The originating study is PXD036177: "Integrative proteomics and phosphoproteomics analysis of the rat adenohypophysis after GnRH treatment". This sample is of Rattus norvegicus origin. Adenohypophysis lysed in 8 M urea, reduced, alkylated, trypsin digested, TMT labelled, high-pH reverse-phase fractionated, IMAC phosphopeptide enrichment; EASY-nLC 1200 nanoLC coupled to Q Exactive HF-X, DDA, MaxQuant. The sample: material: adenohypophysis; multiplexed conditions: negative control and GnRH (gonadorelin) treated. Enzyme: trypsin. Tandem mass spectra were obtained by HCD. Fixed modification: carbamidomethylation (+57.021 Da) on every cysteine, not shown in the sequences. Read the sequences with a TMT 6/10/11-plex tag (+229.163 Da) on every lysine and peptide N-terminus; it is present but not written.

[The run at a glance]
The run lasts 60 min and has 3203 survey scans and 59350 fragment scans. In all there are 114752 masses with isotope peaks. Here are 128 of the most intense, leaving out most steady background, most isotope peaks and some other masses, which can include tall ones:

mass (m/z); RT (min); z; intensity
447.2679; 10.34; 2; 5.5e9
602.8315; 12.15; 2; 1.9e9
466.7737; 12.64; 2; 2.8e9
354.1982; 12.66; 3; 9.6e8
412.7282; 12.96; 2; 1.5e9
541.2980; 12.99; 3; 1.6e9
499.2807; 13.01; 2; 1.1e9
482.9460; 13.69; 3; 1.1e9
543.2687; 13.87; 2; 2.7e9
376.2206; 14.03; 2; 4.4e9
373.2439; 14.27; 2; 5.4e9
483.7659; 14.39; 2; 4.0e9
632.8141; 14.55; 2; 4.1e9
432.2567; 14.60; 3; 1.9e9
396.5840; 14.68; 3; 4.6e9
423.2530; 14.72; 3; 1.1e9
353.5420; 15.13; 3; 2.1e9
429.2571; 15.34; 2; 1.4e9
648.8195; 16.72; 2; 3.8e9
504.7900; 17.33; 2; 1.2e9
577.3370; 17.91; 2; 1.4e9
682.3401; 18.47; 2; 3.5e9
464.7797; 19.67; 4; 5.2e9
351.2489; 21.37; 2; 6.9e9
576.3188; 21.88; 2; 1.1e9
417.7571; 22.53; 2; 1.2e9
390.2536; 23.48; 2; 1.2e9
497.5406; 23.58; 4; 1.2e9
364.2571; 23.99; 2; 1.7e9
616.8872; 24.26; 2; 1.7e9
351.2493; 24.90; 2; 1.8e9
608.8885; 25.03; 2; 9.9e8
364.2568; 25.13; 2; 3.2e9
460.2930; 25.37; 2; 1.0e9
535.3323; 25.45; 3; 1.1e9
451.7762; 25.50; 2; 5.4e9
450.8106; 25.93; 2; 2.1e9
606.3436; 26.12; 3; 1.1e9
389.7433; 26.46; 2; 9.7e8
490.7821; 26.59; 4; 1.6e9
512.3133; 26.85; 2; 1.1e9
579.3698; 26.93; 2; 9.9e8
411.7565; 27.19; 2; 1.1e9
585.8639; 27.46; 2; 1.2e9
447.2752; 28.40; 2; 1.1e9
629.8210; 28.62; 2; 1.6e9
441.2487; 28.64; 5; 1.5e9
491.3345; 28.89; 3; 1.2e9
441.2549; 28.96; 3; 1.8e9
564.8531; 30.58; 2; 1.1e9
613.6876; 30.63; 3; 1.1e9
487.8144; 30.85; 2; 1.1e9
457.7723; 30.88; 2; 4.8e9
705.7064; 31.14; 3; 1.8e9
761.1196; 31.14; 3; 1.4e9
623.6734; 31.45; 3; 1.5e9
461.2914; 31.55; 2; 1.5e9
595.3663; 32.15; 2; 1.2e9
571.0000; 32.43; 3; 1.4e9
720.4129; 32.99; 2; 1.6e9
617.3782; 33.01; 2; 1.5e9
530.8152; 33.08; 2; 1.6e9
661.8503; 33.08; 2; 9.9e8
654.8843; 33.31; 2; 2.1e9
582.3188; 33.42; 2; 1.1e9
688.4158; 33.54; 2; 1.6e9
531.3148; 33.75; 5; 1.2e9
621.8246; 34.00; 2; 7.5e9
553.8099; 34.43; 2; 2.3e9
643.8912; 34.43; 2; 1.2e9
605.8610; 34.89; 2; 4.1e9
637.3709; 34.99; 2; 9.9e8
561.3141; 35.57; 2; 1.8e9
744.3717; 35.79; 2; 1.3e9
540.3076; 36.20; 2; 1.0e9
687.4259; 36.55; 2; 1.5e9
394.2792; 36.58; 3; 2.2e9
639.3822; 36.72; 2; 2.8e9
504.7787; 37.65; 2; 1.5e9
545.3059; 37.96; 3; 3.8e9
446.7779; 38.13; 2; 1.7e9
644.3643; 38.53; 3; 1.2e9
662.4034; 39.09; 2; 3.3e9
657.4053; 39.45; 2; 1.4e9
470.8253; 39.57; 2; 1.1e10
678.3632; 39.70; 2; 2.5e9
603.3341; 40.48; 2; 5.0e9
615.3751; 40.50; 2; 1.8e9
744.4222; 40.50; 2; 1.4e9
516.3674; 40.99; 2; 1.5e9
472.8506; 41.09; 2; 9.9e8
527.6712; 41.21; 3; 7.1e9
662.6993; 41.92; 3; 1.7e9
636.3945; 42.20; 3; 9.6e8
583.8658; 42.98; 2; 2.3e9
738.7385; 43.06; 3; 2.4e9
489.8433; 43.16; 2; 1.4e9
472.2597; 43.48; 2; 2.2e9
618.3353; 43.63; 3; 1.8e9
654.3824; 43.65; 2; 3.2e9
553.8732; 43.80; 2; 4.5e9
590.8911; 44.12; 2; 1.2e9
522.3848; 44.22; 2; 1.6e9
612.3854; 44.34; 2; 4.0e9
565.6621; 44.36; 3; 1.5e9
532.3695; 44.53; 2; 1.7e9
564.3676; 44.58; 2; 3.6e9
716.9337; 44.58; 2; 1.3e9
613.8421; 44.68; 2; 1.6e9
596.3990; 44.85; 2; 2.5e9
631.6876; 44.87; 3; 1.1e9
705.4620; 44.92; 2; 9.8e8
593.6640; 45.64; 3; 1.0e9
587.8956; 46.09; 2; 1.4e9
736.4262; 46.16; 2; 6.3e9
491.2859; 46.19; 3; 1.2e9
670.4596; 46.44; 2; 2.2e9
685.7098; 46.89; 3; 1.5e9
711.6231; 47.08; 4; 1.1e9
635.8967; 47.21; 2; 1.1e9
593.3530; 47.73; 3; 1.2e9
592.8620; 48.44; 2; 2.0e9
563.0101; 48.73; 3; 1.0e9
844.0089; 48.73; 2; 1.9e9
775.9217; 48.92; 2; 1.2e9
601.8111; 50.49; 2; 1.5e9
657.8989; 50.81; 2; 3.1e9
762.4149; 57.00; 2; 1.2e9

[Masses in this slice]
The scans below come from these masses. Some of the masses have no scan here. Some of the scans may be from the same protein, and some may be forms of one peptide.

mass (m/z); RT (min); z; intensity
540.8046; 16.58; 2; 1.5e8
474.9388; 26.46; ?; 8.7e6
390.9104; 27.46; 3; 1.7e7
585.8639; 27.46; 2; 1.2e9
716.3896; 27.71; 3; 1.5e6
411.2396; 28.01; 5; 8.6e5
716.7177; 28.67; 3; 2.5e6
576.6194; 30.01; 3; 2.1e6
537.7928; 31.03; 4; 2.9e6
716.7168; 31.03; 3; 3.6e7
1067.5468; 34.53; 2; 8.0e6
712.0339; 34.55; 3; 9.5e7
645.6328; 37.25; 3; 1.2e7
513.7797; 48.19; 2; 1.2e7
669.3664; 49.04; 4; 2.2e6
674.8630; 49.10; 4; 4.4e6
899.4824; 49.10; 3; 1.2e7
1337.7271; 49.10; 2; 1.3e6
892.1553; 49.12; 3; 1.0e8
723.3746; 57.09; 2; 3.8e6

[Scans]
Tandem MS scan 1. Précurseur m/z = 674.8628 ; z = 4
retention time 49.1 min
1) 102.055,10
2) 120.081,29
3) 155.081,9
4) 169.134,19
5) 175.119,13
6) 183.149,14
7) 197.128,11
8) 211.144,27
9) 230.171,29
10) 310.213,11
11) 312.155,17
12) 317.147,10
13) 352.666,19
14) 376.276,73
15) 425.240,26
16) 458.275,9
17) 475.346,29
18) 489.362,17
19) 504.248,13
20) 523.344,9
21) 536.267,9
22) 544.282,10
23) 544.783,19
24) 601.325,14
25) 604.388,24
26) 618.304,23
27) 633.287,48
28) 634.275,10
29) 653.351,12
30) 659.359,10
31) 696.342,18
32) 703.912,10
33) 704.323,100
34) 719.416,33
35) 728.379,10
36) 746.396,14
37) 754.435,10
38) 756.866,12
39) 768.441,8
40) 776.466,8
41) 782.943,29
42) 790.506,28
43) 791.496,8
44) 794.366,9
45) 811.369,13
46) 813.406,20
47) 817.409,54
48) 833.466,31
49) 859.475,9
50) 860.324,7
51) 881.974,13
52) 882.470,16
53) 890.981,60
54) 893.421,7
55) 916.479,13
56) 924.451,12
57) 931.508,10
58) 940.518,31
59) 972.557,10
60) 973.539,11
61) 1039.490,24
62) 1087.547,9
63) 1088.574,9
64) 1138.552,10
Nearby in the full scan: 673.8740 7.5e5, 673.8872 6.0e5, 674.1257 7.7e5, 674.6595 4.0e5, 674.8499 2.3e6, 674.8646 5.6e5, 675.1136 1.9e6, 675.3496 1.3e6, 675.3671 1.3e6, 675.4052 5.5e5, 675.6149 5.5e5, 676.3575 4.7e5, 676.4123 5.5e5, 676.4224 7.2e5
Sequence: none found

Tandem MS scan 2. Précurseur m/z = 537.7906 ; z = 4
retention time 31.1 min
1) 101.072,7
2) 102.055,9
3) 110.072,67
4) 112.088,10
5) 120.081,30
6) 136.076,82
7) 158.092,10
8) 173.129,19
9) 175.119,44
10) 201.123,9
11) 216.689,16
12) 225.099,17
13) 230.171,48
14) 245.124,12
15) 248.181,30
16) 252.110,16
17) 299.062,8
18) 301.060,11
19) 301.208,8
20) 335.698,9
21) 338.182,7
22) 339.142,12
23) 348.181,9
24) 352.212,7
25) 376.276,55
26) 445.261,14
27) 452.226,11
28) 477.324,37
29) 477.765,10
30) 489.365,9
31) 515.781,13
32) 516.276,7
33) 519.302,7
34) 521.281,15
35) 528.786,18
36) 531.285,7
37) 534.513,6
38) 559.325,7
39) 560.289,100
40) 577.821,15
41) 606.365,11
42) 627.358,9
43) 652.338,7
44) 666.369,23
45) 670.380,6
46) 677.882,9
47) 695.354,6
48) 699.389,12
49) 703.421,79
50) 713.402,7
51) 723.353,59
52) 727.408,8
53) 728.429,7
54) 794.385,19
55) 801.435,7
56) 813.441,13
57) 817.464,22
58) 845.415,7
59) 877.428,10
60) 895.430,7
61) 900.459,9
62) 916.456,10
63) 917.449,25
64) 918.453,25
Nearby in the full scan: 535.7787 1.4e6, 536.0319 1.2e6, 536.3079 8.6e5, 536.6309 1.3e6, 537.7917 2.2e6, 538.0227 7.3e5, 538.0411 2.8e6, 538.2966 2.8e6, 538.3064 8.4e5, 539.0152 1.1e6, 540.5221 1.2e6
Sequence: ASGN(deam)YATVISHNPETK - 0.99
Source protein: Large ribosomal subunit protein uL2 (Rpl8, P62919)
Matched peaks: {"b4+": 560.29, "imm Y": 136.08, "y4+": 703.42, "imm H": 110.07, "b5+": 723.35, "y1+": 376.28, "intact tag": 230.17, "y2+": 477.32, "y5+": 817.46, "b6+": 794.39, "int(TV-CO)": 173.13, "int(SH)": 225.10, "int(HN)": 252.11, "y8++": 577.82, "y7++": 521.28, "b3+": 445.26, "int(SHN)": 339.14, "y3+": 606.37, "int(ISHN)": 452.23, "b7-H2O+": 877.43, "y6++": 477.77, "y10++": 677.88, "int(TV)": 201.12, "imm E": 102.06, "y9++": 627.36, "b1+": 301.21, "int(ISH)": 338.18, "y11++": 713.40, "b7+": 895.43, "y4++": 352.21, "a5+": 695.35}

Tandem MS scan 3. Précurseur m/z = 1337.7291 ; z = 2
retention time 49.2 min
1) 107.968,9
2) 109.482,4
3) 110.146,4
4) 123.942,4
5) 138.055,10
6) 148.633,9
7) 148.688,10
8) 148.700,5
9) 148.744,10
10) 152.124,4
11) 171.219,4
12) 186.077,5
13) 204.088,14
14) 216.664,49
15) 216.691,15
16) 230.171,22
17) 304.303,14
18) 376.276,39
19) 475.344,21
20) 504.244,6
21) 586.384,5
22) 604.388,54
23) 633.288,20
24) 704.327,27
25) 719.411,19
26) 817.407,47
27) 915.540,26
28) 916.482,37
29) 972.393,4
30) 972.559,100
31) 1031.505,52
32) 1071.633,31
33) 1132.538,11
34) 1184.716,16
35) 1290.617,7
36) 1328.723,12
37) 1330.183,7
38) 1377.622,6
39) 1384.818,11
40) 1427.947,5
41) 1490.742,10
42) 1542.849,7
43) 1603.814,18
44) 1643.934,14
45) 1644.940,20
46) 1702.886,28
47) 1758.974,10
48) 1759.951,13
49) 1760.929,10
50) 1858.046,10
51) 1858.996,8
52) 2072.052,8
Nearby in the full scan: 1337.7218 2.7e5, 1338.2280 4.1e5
Sequence: GGCEAIVDTGTSLLVGPVDEVK - 0.99
Source protein: Cathepsin D (Ctsd, P24268)
Matched peaks: {"y7+": 972.56, "y3+": 604.39, "b8+": 1031.51, "b6+": 817.41, "y1+": 376.28, "b7+": 916.48, "y8+": 1071.63, "b15+": 1702.89, "b5+": 704.33, "y6+": 915.54, "intact tag": 230.17, "y2+": 475.34, "b4+": 633.29, "y14+ isotope": 1644.94, "y4+": 719.41, "b14+": 1603.81, "y9+": 1184.72, "y14+": 1643.93, "prec-H2O++": 1328.72, "b9+": 1132.54, "y11+": 1384.82, "b13+": 1490.74, "y16+": 1858.05, "y15+": 1758.97, "b11+": 1290.62, "b3+": 504.24, "y3-H2O+": 586.38}

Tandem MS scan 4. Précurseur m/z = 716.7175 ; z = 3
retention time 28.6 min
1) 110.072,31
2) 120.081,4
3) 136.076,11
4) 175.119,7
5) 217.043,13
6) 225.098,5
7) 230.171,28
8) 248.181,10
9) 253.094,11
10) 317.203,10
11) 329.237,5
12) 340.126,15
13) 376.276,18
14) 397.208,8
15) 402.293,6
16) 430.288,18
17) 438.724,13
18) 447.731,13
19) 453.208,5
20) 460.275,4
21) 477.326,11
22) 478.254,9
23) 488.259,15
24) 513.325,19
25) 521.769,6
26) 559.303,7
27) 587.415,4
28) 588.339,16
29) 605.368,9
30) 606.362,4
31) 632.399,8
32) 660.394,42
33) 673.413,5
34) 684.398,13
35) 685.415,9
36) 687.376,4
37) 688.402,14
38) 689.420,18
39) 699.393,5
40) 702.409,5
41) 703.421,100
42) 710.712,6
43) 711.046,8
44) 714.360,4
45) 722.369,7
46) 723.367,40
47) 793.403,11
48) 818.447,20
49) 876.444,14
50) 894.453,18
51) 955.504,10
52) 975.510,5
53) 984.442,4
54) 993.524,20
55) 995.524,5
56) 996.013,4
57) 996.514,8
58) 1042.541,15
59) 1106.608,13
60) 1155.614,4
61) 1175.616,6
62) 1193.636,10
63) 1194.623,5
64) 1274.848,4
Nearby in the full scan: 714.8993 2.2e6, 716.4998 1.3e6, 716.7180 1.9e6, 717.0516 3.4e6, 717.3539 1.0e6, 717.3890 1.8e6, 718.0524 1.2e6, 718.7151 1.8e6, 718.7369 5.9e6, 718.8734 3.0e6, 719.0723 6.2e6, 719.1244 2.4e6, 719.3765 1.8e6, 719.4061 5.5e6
Same neutral mass as scan 2, at another charge, but 2 min earlier. A modification may sit on another residue here, which would move the fragments between the two sites. The peaks in common include that scan's y1+, y2+, y3+ and y4+.
Sequence: ASGNYATVISHN(deam)PETK - 0.99
Source protein: Large ribosomal subunit protein uL2 (Rpl8, P62919)
Matched peaks: {"y4+": 703.42, "b12++": 723.37, "imm H": 110.07, "intact tag": 230.17, "y5+": 818.45, "b8+": 993.52, "b7+": 894.45, "y1+": 376.28, "y7+": 1042.54, "int(SHN(deam))": 340.13, "b7-H2O+": 876.44, "b9+": 1106.61, "int(HN(deam))": 253.09, "imm Y": 136.08, "b6+": 793.40, "y2+": 477.33, "y6+": 955.50, "b10+": 1193.64, "y6++": 478.25, "y4-H2O+": 685.42, "prec-NH3+++": 711.05, "b4+": 559.30, "b5+": 722.37, "prec-H2O+++": 710.71, "b10-H2O+": 1175.62, "y7++": 521.77, "int(SH)": 225.10, "b8-H2O+": 975.51, "int(ISHN(deam))": 453.21, "y3+": 606.36, "y8+": 1155.61, "b12-H2O++": 714.36}

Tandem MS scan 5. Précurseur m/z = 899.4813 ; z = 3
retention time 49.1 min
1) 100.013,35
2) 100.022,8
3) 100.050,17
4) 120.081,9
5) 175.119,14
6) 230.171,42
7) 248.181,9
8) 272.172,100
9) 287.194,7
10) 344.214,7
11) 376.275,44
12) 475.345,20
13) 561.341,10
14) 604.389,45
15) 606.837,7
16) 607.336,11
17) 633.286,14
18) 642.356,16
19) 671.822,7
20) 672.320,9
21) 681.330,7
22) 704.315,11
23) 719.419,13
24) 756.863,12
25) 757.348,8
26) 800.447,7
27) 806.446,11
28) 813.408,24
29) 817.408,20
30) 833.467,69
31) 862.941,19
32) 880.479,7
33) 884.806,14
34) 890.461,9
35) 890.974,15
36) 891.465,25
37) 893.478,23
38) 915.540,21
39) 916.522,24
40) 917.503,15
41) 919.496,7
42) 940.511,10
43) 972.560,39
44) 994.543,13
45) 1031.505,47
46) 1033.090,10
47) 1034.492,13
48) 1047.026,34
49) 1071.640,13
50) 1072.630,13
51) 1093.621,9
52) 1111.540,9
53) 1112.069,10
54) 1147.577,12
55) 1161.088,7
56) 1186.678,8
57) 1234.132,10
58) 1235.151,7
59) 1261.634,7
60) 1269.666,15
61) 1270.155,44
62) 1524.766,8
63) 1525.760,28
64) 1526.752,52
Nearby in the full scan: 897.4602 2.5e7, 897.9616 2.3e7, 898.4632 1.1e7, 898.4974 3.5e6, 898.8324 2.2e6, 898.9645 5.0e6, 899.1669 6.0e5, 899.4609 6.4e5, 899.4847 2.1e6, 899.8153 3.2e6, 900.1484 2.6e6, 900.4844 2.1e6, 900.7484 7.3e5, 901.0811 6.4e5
Sequence: unknown

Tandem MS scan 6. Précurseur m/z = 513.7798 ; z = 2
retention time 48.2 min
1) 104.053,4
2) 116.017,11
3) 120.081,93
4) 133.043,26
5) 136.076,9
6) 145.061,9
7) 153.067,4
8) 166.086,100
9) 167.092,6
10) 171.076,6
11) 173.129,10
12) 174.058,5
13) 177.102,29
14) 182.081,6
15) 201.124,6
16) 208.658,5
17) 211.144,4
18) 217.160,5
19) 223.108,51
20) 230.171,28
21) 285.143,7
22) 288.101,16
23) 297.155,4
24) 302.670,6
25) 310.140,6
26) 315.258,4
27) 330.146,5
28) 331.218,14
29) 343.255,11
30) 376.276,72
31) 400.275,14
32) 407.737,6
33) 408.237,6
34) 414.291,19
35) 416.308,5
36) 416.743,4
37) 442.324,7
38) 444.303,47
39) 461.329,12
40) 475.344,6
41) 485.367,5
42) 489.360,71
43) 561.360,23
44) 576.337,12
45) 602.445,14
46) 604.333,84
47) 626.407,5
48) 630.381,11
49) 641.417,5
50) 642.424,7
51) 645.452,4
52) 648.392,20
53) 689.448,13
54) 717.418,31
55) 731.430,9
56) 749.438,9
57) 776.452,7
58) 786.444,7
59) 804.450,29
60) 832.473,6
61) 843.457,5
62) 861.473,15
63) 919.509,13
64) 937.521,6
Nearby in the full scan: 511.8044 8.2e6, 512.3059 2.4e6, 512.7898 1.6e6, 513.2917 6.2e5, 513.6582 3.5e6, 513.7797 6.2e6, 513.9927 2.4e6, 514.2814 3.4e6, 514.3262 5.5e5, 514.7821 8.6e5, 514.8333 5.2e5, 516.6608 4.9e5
Sequence: TICLSGF - 0.99
Source protein: Cathepsin D (Ctsd, P24268)
Matched peaks: {"y1+": 166.09, "imm F": 120.08, "b3+": 604.33, "y2+": 223.11, "b2+": 444.30, "b4+": 717.42, "b5+": 804.45, "intact tag": 230.17, "imm C(cam)": 133.04, "b6+": 861.47, "b1+": 331.22, "a3+": 576.34, "int(LS-CO)": 173.13, "int(SG)": 145.06, "a5+": 776.45, "b5-H2O+": 786.44, "int(LS)": 201.12, "y3+": 310.14, "b6-H2O+": 843.46, "a2+": 416.31}

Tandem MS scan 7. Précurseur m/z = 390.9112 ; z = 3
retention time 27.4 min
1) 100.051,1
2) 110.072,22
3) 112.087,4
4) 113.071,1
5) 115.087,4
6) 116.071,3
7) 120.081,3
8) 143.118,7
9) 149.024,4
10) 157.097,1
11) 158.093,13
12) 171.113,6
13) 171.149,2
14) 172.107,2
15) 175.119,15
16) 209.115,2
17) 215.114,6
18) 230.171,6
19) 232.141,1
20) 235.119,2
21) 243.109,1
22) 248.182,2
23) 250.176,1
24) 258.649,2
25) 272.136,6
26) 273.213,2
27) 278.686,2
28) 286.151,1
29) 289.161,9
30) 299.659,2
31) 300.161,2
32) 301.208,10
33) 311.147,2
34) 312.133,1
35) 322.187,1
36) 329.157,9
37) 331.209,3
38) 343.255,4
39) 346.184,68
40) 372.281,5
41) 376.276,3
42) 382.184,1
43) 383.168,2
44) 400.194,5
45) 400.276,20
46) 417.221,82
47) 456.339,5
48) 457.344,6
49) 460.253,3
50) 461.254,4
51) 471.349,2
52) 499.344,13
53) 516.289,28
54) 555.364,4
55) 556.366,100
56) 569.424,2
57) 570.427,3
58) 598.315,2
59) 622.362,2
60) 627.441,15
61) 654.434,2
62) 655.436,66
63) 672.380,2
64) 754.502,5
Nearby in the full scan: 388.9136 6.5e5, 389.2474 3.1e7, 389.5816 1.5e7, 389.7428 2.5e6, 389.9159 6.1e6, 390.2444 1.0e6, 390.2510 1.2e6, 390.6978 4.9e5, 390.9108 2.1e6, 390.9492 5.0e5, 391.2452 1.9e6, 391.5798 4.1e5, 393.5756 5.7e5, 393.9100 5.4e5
Sequence: AVVGVVAGGGR - 0.99
Source protein: Large ribosomal subunit protein uL2 (Rpl8, P62919)
Matched peaks: {"b4+": 556.37, "y5+": 417.22, "y4+": 346.18, "b5+": 655.44, "y6+": 516.29, "b2+": 400.28, "y1+": 175.12, "a5+": 627.44, "b3+": 499.34, "y1-NH3+": 158.09, "b1+": 301.21, "y4-NH3+": 329.16, "y3+": 289.16, "int(VA-CO)": 143.12, "intact tag": 230.17, "y3-NH3+": 272.14, "int(VA)": 171.11, "y2-NH3+": 215.11, "a2+": 372.28, "b6+": 754.50, "y5-NH3+": 400.19, "imm R-NH3": 112.09, "y5++": 209.12, "y8+": 672.38, "a1+": 273.21, "y6++": 258.65, "a3+": 471.35, "int(AGGG)": 243.11, "y2+": 232.14, "int(VG)": 157.10}

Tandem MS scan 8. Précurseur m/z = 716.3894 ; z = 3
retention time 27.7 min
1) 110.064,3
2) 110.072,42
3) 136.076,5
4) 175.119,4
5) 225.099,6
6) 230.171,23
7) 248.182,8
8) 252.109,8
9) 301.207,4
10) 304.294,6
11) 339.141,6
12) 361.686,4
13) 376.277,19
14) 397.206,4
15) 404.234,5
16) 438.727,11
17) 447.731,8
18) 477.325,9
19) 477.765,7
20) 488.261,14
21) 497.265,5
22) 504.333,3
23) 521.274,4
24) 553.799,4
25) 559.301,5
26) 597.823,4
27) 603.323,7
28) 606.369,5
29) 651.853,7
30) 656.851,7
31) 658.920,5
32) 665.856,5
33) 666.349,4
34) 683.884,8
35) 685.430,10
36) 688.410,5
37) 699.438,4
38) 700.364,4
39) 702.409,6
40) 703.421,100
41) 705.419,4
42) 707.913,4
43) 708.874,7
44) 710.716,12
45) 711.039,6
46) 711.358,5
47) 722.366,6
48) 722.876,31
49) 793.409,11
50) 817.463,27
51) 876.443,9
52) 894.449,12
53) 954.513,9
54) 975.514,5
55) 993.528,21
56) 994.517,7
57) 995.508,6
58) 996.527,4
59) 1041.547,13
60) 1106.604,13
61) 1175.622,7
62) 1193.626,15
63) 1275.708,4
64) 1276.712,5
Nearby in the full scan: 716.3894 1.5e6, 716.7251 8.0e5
Against scan 4, the neutral mass is about 0.98 Da lighter. The peaks in common include that scan's b7+, b8+, b9+, b10+, y1+, y2+, y3+ and y4+. Moved by the same mass, divided by the ion's charge: that scan's b12++ to 722.88, y5+ to 817.46, y6+ to 954.51, y6++ to 477.77, y7+ to 1041.55.
Sequence: ASGNYATVISHNPETK - 0.99
Source protein: Large ribosomal subunit protein uL2 (Rpl8, P62919)
Matched peaks: {"y4+": 703.42, "imm H": 110.07, "b12++": 722.88, "y5+": 817.46, "intact tag": 230.17, "b8+": 993.53, "y1+": 376.28, "b10+": 1193.63, "b9+": 1106.60, "y7+": 1041.55, "b7+": 894.45, "prec-NH3+++": 710.72, "b6+": 793.41, "y2+": 477.33, "y6+": 954.51, "b7-H2O+": 876.44, "int(HN)": 252.11, "b10-H2O+": 1175.62, "y6++": 477.77, "b11-H2O++": 656.85, "b5+": 722.37, "int(SHN)": 339.14, "int(SH)": 225.10, "b8-H2O+": 975.51, "b4+": 559.30, "imm Y": 136.08, "y3+": 606.37, "b11++": 665.86, "b1+": 301.21, "y7++": 521.27}

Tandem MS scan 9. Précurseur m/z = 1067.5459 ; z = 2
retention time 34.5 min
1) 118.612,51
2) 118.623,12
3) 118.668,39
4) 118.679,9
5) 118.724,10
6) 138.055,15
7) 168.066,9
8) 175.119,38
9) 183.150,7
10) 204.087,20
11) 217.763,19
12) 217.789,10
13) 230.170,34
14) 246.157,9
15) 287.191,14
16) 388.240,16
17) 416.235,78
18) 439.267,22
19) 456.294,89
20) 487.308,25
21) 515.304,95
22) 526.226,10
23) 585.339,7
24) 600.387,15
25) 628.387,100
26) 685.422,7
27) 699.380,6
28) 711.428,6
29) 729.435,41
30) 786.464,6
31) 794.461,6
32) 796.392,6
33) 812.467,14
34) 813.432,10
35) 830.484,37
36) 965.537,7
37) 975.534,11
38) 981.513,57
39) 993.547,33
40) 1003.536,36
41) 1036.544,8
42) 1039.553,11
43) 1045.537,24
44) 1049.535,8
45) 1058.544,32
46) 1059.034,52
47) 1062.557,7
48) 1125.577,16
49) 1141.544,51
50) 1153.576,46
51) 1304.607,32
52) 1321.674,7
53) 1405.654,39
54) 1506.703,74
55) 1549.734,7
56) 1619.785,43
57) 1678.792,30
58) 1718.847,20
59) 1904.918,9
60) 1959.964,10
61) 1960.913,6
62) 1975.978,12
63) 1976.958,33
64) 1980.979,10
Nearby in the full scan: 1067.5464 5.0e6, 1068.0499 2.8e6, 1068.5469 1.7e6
Sequence: GEVITTYCPANNEPIAR - 0.99
Source protein: Alpha-aminoadipic semialdehyde dehydrogenase (Aldh7a1, Q64057)
Matched peaks: {"b4+": 628.39, "b3+": 515.30, "y4+": 456.29, "b2+": 416.24, "y13+": 1506.70, "y9+": 981.51, "prec-NH3++": 1059.03, "y10+": 1141.54, "b8+": 1153.58, "y14+": 1619.79, "b5+": 729.44, "y12+": 1405.65, "y1+": 175.12, "b6+": 830.48, "intact tag": 230.17, "b7+": 993.55, "y11+": 1304.61, "prec-H2O++": 1058.54, "b13+": 1678.79, "a3+": 487.31, "y4-NH3+": 439.27, "y15+": 1718.85, "a8+": 1125.58, "a2+": 388.24, "b6-H2O+": 812.47, "b1+": 287.19, "b7-H2O+": 975.53, "b16+": 1959.96, "int(PANNE)": 526.23, "y2+": 246.16, "b10+": 1321.67, "y5+": 585.34, "b5-H2O+": 711.43, "y6+": 699.38, "y7-NH3+": 796.39}

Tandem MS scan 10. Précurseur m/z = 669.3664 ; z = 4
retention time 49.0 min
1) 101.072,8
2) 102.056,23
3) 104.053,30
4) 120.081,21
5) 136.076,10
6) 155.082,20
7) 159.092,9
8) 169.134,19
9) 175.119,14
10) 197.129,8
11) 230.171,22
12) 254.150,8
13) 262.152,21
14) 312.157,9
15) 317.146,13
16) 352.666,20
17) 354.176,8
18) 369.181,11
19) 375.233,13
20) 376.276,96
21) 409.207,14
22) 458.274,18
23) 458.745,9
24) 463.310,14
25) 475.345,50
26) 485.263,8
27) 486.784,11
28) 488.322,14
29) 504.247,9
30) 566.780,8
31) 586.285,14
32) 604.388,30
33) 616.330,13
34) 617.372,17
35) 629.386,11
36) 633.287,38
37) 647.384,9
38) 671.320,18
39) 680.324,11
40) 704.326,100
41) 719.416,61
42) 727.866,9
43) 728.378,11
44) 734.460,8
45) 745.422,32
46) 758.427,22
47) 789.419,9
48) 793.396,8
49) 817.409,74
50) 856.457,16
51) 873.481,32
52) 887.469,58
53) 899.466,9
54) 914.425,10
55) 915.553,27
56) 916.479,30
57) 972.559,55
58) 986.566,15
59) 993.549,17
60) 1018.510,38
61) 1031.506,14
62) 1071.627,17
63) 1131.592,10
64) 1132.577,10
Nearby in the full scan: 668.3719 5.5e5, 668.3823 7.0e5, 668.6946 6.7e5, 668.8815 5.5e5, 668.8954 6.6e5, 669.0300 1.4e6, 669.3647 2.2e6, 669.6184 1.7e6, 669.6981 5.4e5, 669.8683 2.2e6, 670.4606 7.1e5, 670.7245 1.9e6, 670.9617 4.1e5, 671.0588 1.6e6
Same neutral mass as scan 3, at another charge and at about the same time. Recurring here: that scan's b7+, b8+, y1+, y2+, y3+, y4+, y7+ and y8+.
Sequence: GGCEAIVDTGTSLLVGPVDEVK - 0.99
Source protein: Cathepsin D (Ctsd, P24268)
Matched peaks: {"b5+": 704.33, "y1+": 376.28, "b6+": 817.41, "y4+": 719.42, "y7+": 972.56, "y2+": 475.35, "b4+": 633.29, "y3+": 604.39, "b7+": 916.48, "imm E": 102.06, "intact tag": 230.17, "int(GP)": 155.08, "int(PV-CO)": 169.13, "y6++": 458.27, "y8+": 1071.63, "b8+": 1031.51, "int(GPVD)": 369.18, "y7++": 486.78, "int(PVD)": 312.16, "a6+": 789.42, "b3+": 504.25, "int(PV)": 197.13, "int(VGP)": 254.15}

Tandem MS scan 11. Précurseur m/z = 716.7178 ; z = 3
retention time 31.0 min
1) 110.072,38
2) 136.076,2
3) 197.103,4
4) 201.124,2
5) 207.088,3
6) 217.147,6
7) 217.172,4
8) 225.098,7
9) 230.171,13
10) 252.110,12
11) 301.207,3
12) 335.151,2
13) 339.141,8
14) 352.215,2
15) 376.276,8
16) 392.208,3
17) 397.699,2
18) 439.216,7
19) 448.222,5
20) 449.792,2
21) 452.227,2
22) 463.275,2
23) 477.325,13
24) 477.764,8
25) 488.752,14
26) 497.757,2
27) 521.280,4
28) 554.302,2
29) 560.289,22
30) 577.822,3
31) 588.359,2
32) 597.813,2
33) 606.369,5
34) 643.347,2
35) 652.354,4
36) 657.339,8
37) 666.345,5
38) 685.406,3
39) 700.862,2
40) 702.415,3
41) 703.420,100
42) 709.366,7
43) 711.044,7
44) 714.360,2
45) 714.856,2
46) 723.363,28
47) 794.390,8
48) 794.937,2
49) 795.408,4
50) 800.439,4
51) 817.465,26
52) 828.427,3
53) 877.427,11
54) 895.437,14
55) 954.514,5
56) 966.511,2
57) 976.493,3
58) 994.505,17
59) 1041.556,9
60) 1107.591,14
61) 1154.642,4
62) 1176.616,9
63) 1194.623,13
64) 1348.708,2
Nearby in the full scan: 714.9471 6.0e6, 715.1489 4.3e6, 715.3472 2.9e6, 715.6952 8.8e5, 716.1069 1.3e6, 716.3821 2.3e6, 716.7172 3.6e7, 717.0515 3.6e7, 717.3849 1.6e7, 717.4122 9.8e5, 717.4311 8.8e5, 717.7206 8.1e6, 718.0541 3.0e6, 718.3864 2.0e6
Same precursor as scan 4, but 2 min later. A modification may sit on another residue here, which would move the fragments between the two sites. The peaks in common include scan 4's y1+, y2+, y3+ and y4+.
Sequence: ASGN(deam)YATVISHNPETK - 0.95
Source protein: Large ribosomal subunit protein uL2 (Rpl8, P62919)
Matched peaks: {"y4+": 703.42, "imm H": 110.07, "y5+": 817.47, "b4+": 560.29, "b8+": 994.51, "b9+": 1107.59, "b7+": 895.44, "intact tag": 230.17, "y2+": 477.33, "b10+": 1194.62, "int(HN)": 252.11, "b7-H2O+": 877.43, "y7+": 1041.56, "b10-H2O+": 1176.62, "y1+": 376.28, "b6+": 794.39, "int(SHN)": 339.14, "b11-H2O++": 657.34, "y6++": 477.76, "prec-NH3+++": 711.04, "int(SH)": 225.10, "b11++": 666.35, "y6+": 954.51, "y3+": 606.37, "int(SH-CO)": 197.10, "y7++": 521.28, "y5-NH3+": 800.44, "y8+": 1154.64, "b1+": 301.21, "b8-H2O+": 976.49, "y4-H2O+": 685.41, "int(SH-H2O)": 207.09, "y8++": 577.82, "y4++": 352.22, "int(TV)": 201.12, "a8+": 966.51, "b12-NH3++": 714.86, "y12++": 794.94, "b12-H2O++": 714.36, "int(ISHN)": 452.23, "y3-H2O+": 588.36, "imm Y": 136.08}

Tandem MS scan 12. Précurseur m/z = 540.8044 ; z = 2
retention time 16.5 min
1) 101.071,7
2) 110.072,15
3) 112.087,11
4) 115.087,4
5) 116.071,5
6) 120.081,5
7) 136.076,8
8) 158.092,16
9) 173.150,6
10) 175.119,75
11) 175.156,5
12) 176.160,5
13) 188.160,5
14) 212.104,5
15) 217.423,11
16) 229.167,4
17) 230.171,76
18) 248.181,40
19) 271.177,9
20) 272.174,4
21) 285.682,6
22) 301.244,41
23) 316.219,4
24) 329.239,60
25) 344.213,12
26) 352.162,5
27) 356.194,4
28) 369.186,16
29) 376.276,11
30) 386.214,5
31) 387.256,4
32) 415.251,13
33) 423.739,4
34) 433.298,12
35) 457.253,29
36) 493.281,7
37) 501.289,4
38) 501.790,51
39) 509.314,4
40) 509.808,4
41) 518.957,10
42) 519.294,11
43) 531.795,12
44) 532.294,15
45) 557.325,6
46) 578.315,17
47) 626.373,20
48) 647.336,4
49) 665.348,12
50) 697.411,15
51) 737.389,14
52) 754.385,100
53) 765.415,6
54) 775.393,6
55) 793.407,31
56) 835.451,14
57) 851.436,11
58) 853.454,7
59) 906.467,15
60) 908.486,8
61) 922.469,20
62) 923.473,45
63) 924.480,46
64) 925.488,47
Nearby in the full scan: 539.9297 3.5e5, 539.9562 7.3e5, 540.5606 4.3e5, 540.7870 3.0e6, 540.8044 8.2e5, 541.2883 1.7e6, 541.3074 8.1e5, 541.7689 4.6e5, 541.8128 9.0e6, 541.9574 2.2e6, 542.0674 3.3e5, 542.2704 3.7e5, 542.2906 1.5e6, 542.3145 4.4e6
Sequence: NAYSQIR - 0.99
Source protein: Alpha-aminoadipic semialdehyde dehydrogenase (Aldh7a1, Q64057)
Matched peaks: {"intact tag": 230.17, "y1+": 175.12, "b5+": 793.41, "b3+": 578.32, "y1-NH3+": 158.09, "prec-NH3++": 532.29, "y6+": 737.39, "b2+": 415.25, "b4+": 665.35, "prec-H2O++": 531.80, "b1+": 344.21, "imm R-NH3": 112.09, "y2-NH3+": 271.18, "imm Y": 136.08, "imm Q": 101.07, "b5-H2O+": 775.39, "a5+": 765.42, "a1+": 316.22, "b4-H2O+": 647.34, "a2+": 387.26}

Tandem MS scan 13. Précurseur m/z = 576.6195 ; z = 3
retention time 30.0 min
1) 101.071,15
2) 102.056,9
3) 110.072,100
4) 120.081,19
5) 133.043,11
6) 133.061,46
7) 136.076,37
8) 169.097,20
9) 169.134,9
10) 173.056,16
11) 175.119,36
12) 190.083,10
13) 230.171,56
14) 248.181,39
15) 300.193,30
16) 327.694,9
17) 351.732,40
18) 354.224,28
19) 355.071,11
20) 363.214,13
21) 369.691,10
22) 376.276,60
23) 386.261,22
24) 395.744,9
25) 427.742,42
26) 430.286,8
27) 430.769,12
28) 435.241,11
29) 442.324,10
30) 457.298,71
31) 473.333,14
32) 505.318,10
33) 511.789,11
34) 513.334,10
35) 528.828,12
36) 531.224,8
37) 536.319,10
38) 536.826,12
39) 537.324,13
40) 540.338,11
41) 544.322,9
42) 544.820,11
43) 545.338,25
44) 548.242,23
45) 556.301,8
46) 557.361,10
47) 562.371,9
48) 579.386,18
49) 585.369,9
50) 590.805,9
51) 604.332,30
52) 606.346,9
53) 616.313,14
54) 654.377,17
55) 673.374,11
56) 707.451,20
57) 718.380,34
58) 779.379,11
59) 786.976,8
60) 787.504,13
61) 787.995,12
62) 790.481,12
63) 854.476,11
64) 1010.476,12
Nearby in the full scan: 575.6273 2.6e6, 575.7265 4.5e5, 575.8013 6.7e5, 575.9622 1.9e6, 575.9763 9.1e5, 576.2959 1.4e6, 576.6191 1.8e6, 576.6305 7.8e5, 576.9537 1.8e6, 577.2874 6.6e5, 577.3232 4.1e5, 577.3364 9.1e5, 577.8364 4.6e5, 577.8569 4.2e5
Sequence: GVAM(ox)NPVEHPFGGGN - 0.99
Source protein: Large ribosomal subunit protein uL2 (Rpl8, P62919)
Matched peaks: {"imm H": 110.07, "b3+": 457.30, "intact tag": 230.17, "y1+": 133.06, "b5+": 718.38, "b4+": 604.33, "y6+": 548.24, "b2+": 386.26, "imm F": 120.08, "b5-CH4SO+": 654.38, "y2-NH3+": 173.06, "y10+": 1010.48, "b4-CH4SO+": 540.34, "y2+": 190.08, "b9++": 590.81, "imm E": 102.06, "y6-NH3+": 531.22}

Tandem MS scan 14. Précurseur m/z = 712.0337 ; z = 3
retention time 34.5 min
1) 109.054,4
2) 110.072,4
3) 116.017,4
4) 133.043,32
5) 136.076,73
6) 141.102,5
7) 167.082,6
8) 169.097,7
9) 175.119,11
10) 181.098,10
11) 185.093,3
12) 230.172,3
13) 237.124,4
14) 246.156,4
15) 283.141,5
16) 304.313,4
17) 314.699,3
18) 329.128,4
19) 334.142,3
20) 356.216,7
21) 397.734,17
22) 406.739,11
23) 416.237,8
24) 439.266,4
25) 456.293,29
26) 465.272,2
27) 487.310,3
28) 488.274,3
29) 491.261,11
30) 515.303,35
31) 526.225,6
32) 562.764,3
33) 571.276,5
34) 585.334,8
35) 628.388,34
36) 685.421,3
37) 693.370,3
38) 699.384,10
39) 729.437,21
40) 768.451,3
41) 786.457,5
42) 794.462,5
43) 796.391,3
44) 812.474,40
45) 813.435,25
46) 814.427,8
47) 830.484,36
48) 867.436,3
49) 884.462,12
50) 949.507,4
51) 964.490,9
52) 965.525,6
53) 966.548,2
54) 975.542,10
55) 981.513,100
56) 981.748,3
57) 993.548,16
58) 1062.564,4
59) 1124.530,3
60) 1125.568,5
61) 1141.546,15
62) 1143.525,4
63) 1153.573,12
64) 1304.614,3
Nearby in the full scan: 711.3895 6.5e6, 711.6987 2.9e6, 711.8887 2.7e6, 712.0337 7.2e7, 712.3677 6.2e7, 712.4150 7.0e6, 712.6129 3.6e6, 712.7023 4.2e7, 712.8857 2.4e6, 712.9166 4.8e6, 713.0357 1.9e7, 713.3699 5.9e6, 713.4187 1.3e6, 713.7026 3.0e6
Same neutral mass as scan 9, in a different charge state and at about the same time. The peaks in common include that scan's y1+, y2+, y4+, y5+, y6+, y9+, y10+ and y11+.
Sequence: GEVITTYCPANNEPIAR - 0.99
Source protein: Alpha-aminoadipic semialdehyde dehydrogenase (Aldh7a1, Q64057)
Matched peaks: {"y9+": 981.51, "imm Y": 136.08, "b6-H2O+": 812.47, "b6+": 830.48, "b3+": 515.30, "b4+": 628.39, "imm C(cam)": 133.04, "y4+": 456.29, "b5+": 729.44, "b7+": 993.55, "y10+": 1141.55, "y8+": 884.46, "b8+": 1153.57, "y9++": 491.26, "y1+": 175.12, "b7-H2O+": 975.54, "y6+": 699.38, "y9-NH3+": 964.49, "y5+": 585.33, "b2+": 416.24, "int(PA)": 169.10, "int(PANNE)": 526.23, "int(PAN)": 283.14, "int(PA-CO)": 141.10, "y10++": 571.28, "y2+": 246.16, "y4-NH3+": 439.27, "int(CPA)": 329.13, "y11+": 1304.61, "y7-NH3+": 796.39, "intact tag": 230.17, "y10-NH3++": 562.76, "y8-NH3+": 867.44, "y10-NH3+": 1124.53, "a3+": 487.31}

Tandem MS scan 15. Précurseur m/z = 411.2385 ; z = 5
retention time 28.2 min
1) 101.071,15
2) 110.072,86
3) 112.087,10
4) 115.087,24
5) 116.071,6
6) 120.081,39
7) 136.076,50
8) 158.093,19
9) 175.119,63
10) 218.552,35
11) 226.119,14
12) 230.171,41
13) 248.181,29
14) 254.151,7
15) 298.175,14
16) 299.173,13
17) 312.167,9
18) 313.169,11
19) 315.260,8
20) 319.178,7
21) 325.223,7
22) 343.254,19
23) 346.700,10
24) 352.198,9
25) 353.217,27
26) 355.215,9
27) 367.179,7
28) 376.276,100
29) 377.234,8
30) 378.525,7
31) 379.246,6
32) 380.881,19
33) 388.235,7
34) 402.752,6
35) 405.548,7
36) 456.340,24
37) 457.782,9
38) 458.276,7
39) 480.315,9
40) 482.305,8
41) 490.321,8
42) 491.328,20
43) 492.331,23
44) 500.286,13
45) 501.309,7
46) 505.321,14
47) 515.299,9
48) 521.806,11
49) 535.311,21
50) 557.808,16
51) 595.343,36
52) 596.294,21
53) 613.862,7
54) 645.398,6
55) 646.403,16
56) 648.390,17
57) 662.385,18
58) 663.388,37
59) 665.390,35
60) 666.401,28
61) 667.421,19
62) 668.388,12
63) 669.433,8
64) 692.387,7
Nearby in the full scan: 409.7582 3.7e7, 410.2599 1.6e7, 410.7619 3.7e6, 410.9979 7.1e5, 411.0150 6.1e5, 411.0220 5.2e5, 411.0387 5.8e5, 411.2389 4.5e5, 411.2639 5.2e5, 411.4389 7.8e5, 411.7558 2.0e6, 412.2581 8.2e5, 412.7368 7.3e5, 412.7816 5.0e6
Sequence: unassigned

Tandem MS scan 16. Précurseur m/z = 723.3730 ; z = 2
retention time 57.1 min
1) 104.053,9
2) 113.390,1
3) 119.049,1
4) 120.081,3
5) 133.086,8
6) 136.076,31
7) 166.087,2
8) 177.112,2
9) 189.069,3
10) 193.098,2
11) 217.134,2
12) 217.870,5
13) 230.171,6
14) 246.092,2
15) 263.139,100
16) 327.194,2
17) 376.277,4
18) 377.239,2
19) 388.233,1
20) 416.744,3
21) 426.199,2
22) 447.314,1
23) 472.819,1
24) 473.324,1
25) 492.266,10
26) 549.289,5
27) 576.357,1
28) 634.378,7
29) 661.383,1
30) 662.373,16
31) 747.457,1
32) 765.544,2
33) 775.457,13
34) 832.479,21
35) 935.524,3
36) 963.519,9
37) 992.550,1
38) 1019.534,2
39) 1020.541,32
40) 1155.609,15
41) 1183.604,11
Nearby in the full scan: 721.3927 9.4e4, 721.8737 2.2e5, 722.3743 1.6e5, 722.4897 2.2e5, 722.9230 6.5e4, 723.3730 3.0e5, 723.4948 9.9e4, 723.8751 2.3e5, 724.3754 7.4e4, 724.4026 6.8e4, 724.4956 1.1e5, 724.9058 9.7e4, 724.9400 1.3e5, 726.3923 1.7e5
Sequence: FDGILGMGYPF - 0.99
Source protein: Cathepsin D (Ctsd, P24268)
Matched peaks: {"y2+": 263.14, "b8+": 1020.54, "imm Y": 136.08, "b6+": 832.48, "b4+": 662.37, "a9+": 1155.61, "b5+": 775.46, "b9+": 1183.60, "b2+": 492.27, "b7+": 963.52, "imm M": 104.05, "a4+": 634.38, "intact tag": 230.17, "b3+": 549.29, "a7+": 935.52, "imm F": 120.08, "int(GM)": 189.07, "b1+": 377.24, "int(GMG)": 246.09, "y1+": 166.09, "y3+": 426.20, "a5+": 747.46, "a8+": 992.55}

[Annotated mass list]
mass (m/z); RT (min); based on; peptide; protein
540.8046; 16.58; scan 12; NAYSQIR; Aldh7a1
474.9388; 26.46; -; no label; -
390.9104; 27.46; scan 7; AVVGVVAGGGR; Rpl8
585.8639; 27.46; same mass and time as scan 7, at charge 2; AVVGVVAGGGR; Rpl8
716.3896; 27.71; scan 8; ASGNYATVISHNPETK; Rpl8
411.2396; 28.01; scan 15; no label; -
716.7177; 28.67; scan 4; ASGNYATVISHN(deam)PETK; Rpl8
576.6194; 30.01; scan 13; GVAM(ox)NPVEHPFGGGN; Rpl8
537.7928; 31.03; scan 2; ASGN(deam)YATVISHNPETK; Rpl8
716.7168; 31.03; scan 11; ASGN(deam)YATVISHNPETK; Rpl8
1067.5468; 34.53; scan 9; GEVITTYCPANNEPIAR; Aldh7a1
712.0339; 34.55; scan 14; GEVITTYCPANNEPIAR; Aldh7a1
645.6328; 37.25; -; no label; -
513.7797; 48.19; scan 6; TICLSGF; Ctsd
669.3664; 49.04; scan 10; GGCEAIVDTGTSLLVGPVDEVK; Ctsd
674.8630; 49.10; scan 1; no label; -
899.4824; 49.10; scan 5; no label; -
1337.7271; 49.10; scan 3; GGCEAIVDTGTSLLVGPVDEVK; Ctsd
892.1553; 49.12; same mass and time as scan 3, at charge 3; GGCEAIVDTGTSLLVGPVDEVK; Ctsd
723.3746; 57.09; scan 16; FDGILGMGYPF; Ctsd

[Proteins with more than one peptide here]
- Scans 2, 4, 7, 8, 11 and 13: 3 peptides of Large ribosomal subunit protein uL2 (Rpl8, P62919). These scans cover residues 129-144, 164-174 and 201-215 of its 257 residues.
- Scans 3, 6, 10 and 16: 3 peptides of Cathepsin D (Ctsd, P24268). These scans cover residues 190-200, 283-304 and 359-365 of its 407 residues.
- Scans 9, 12 and 14: 2 peptides of Alpha-aminoadipic semialdehyde dehydrogenase (Aldh7a1, Q64057). These scans cover residues 63-79 and 352-358 of its 539 residues.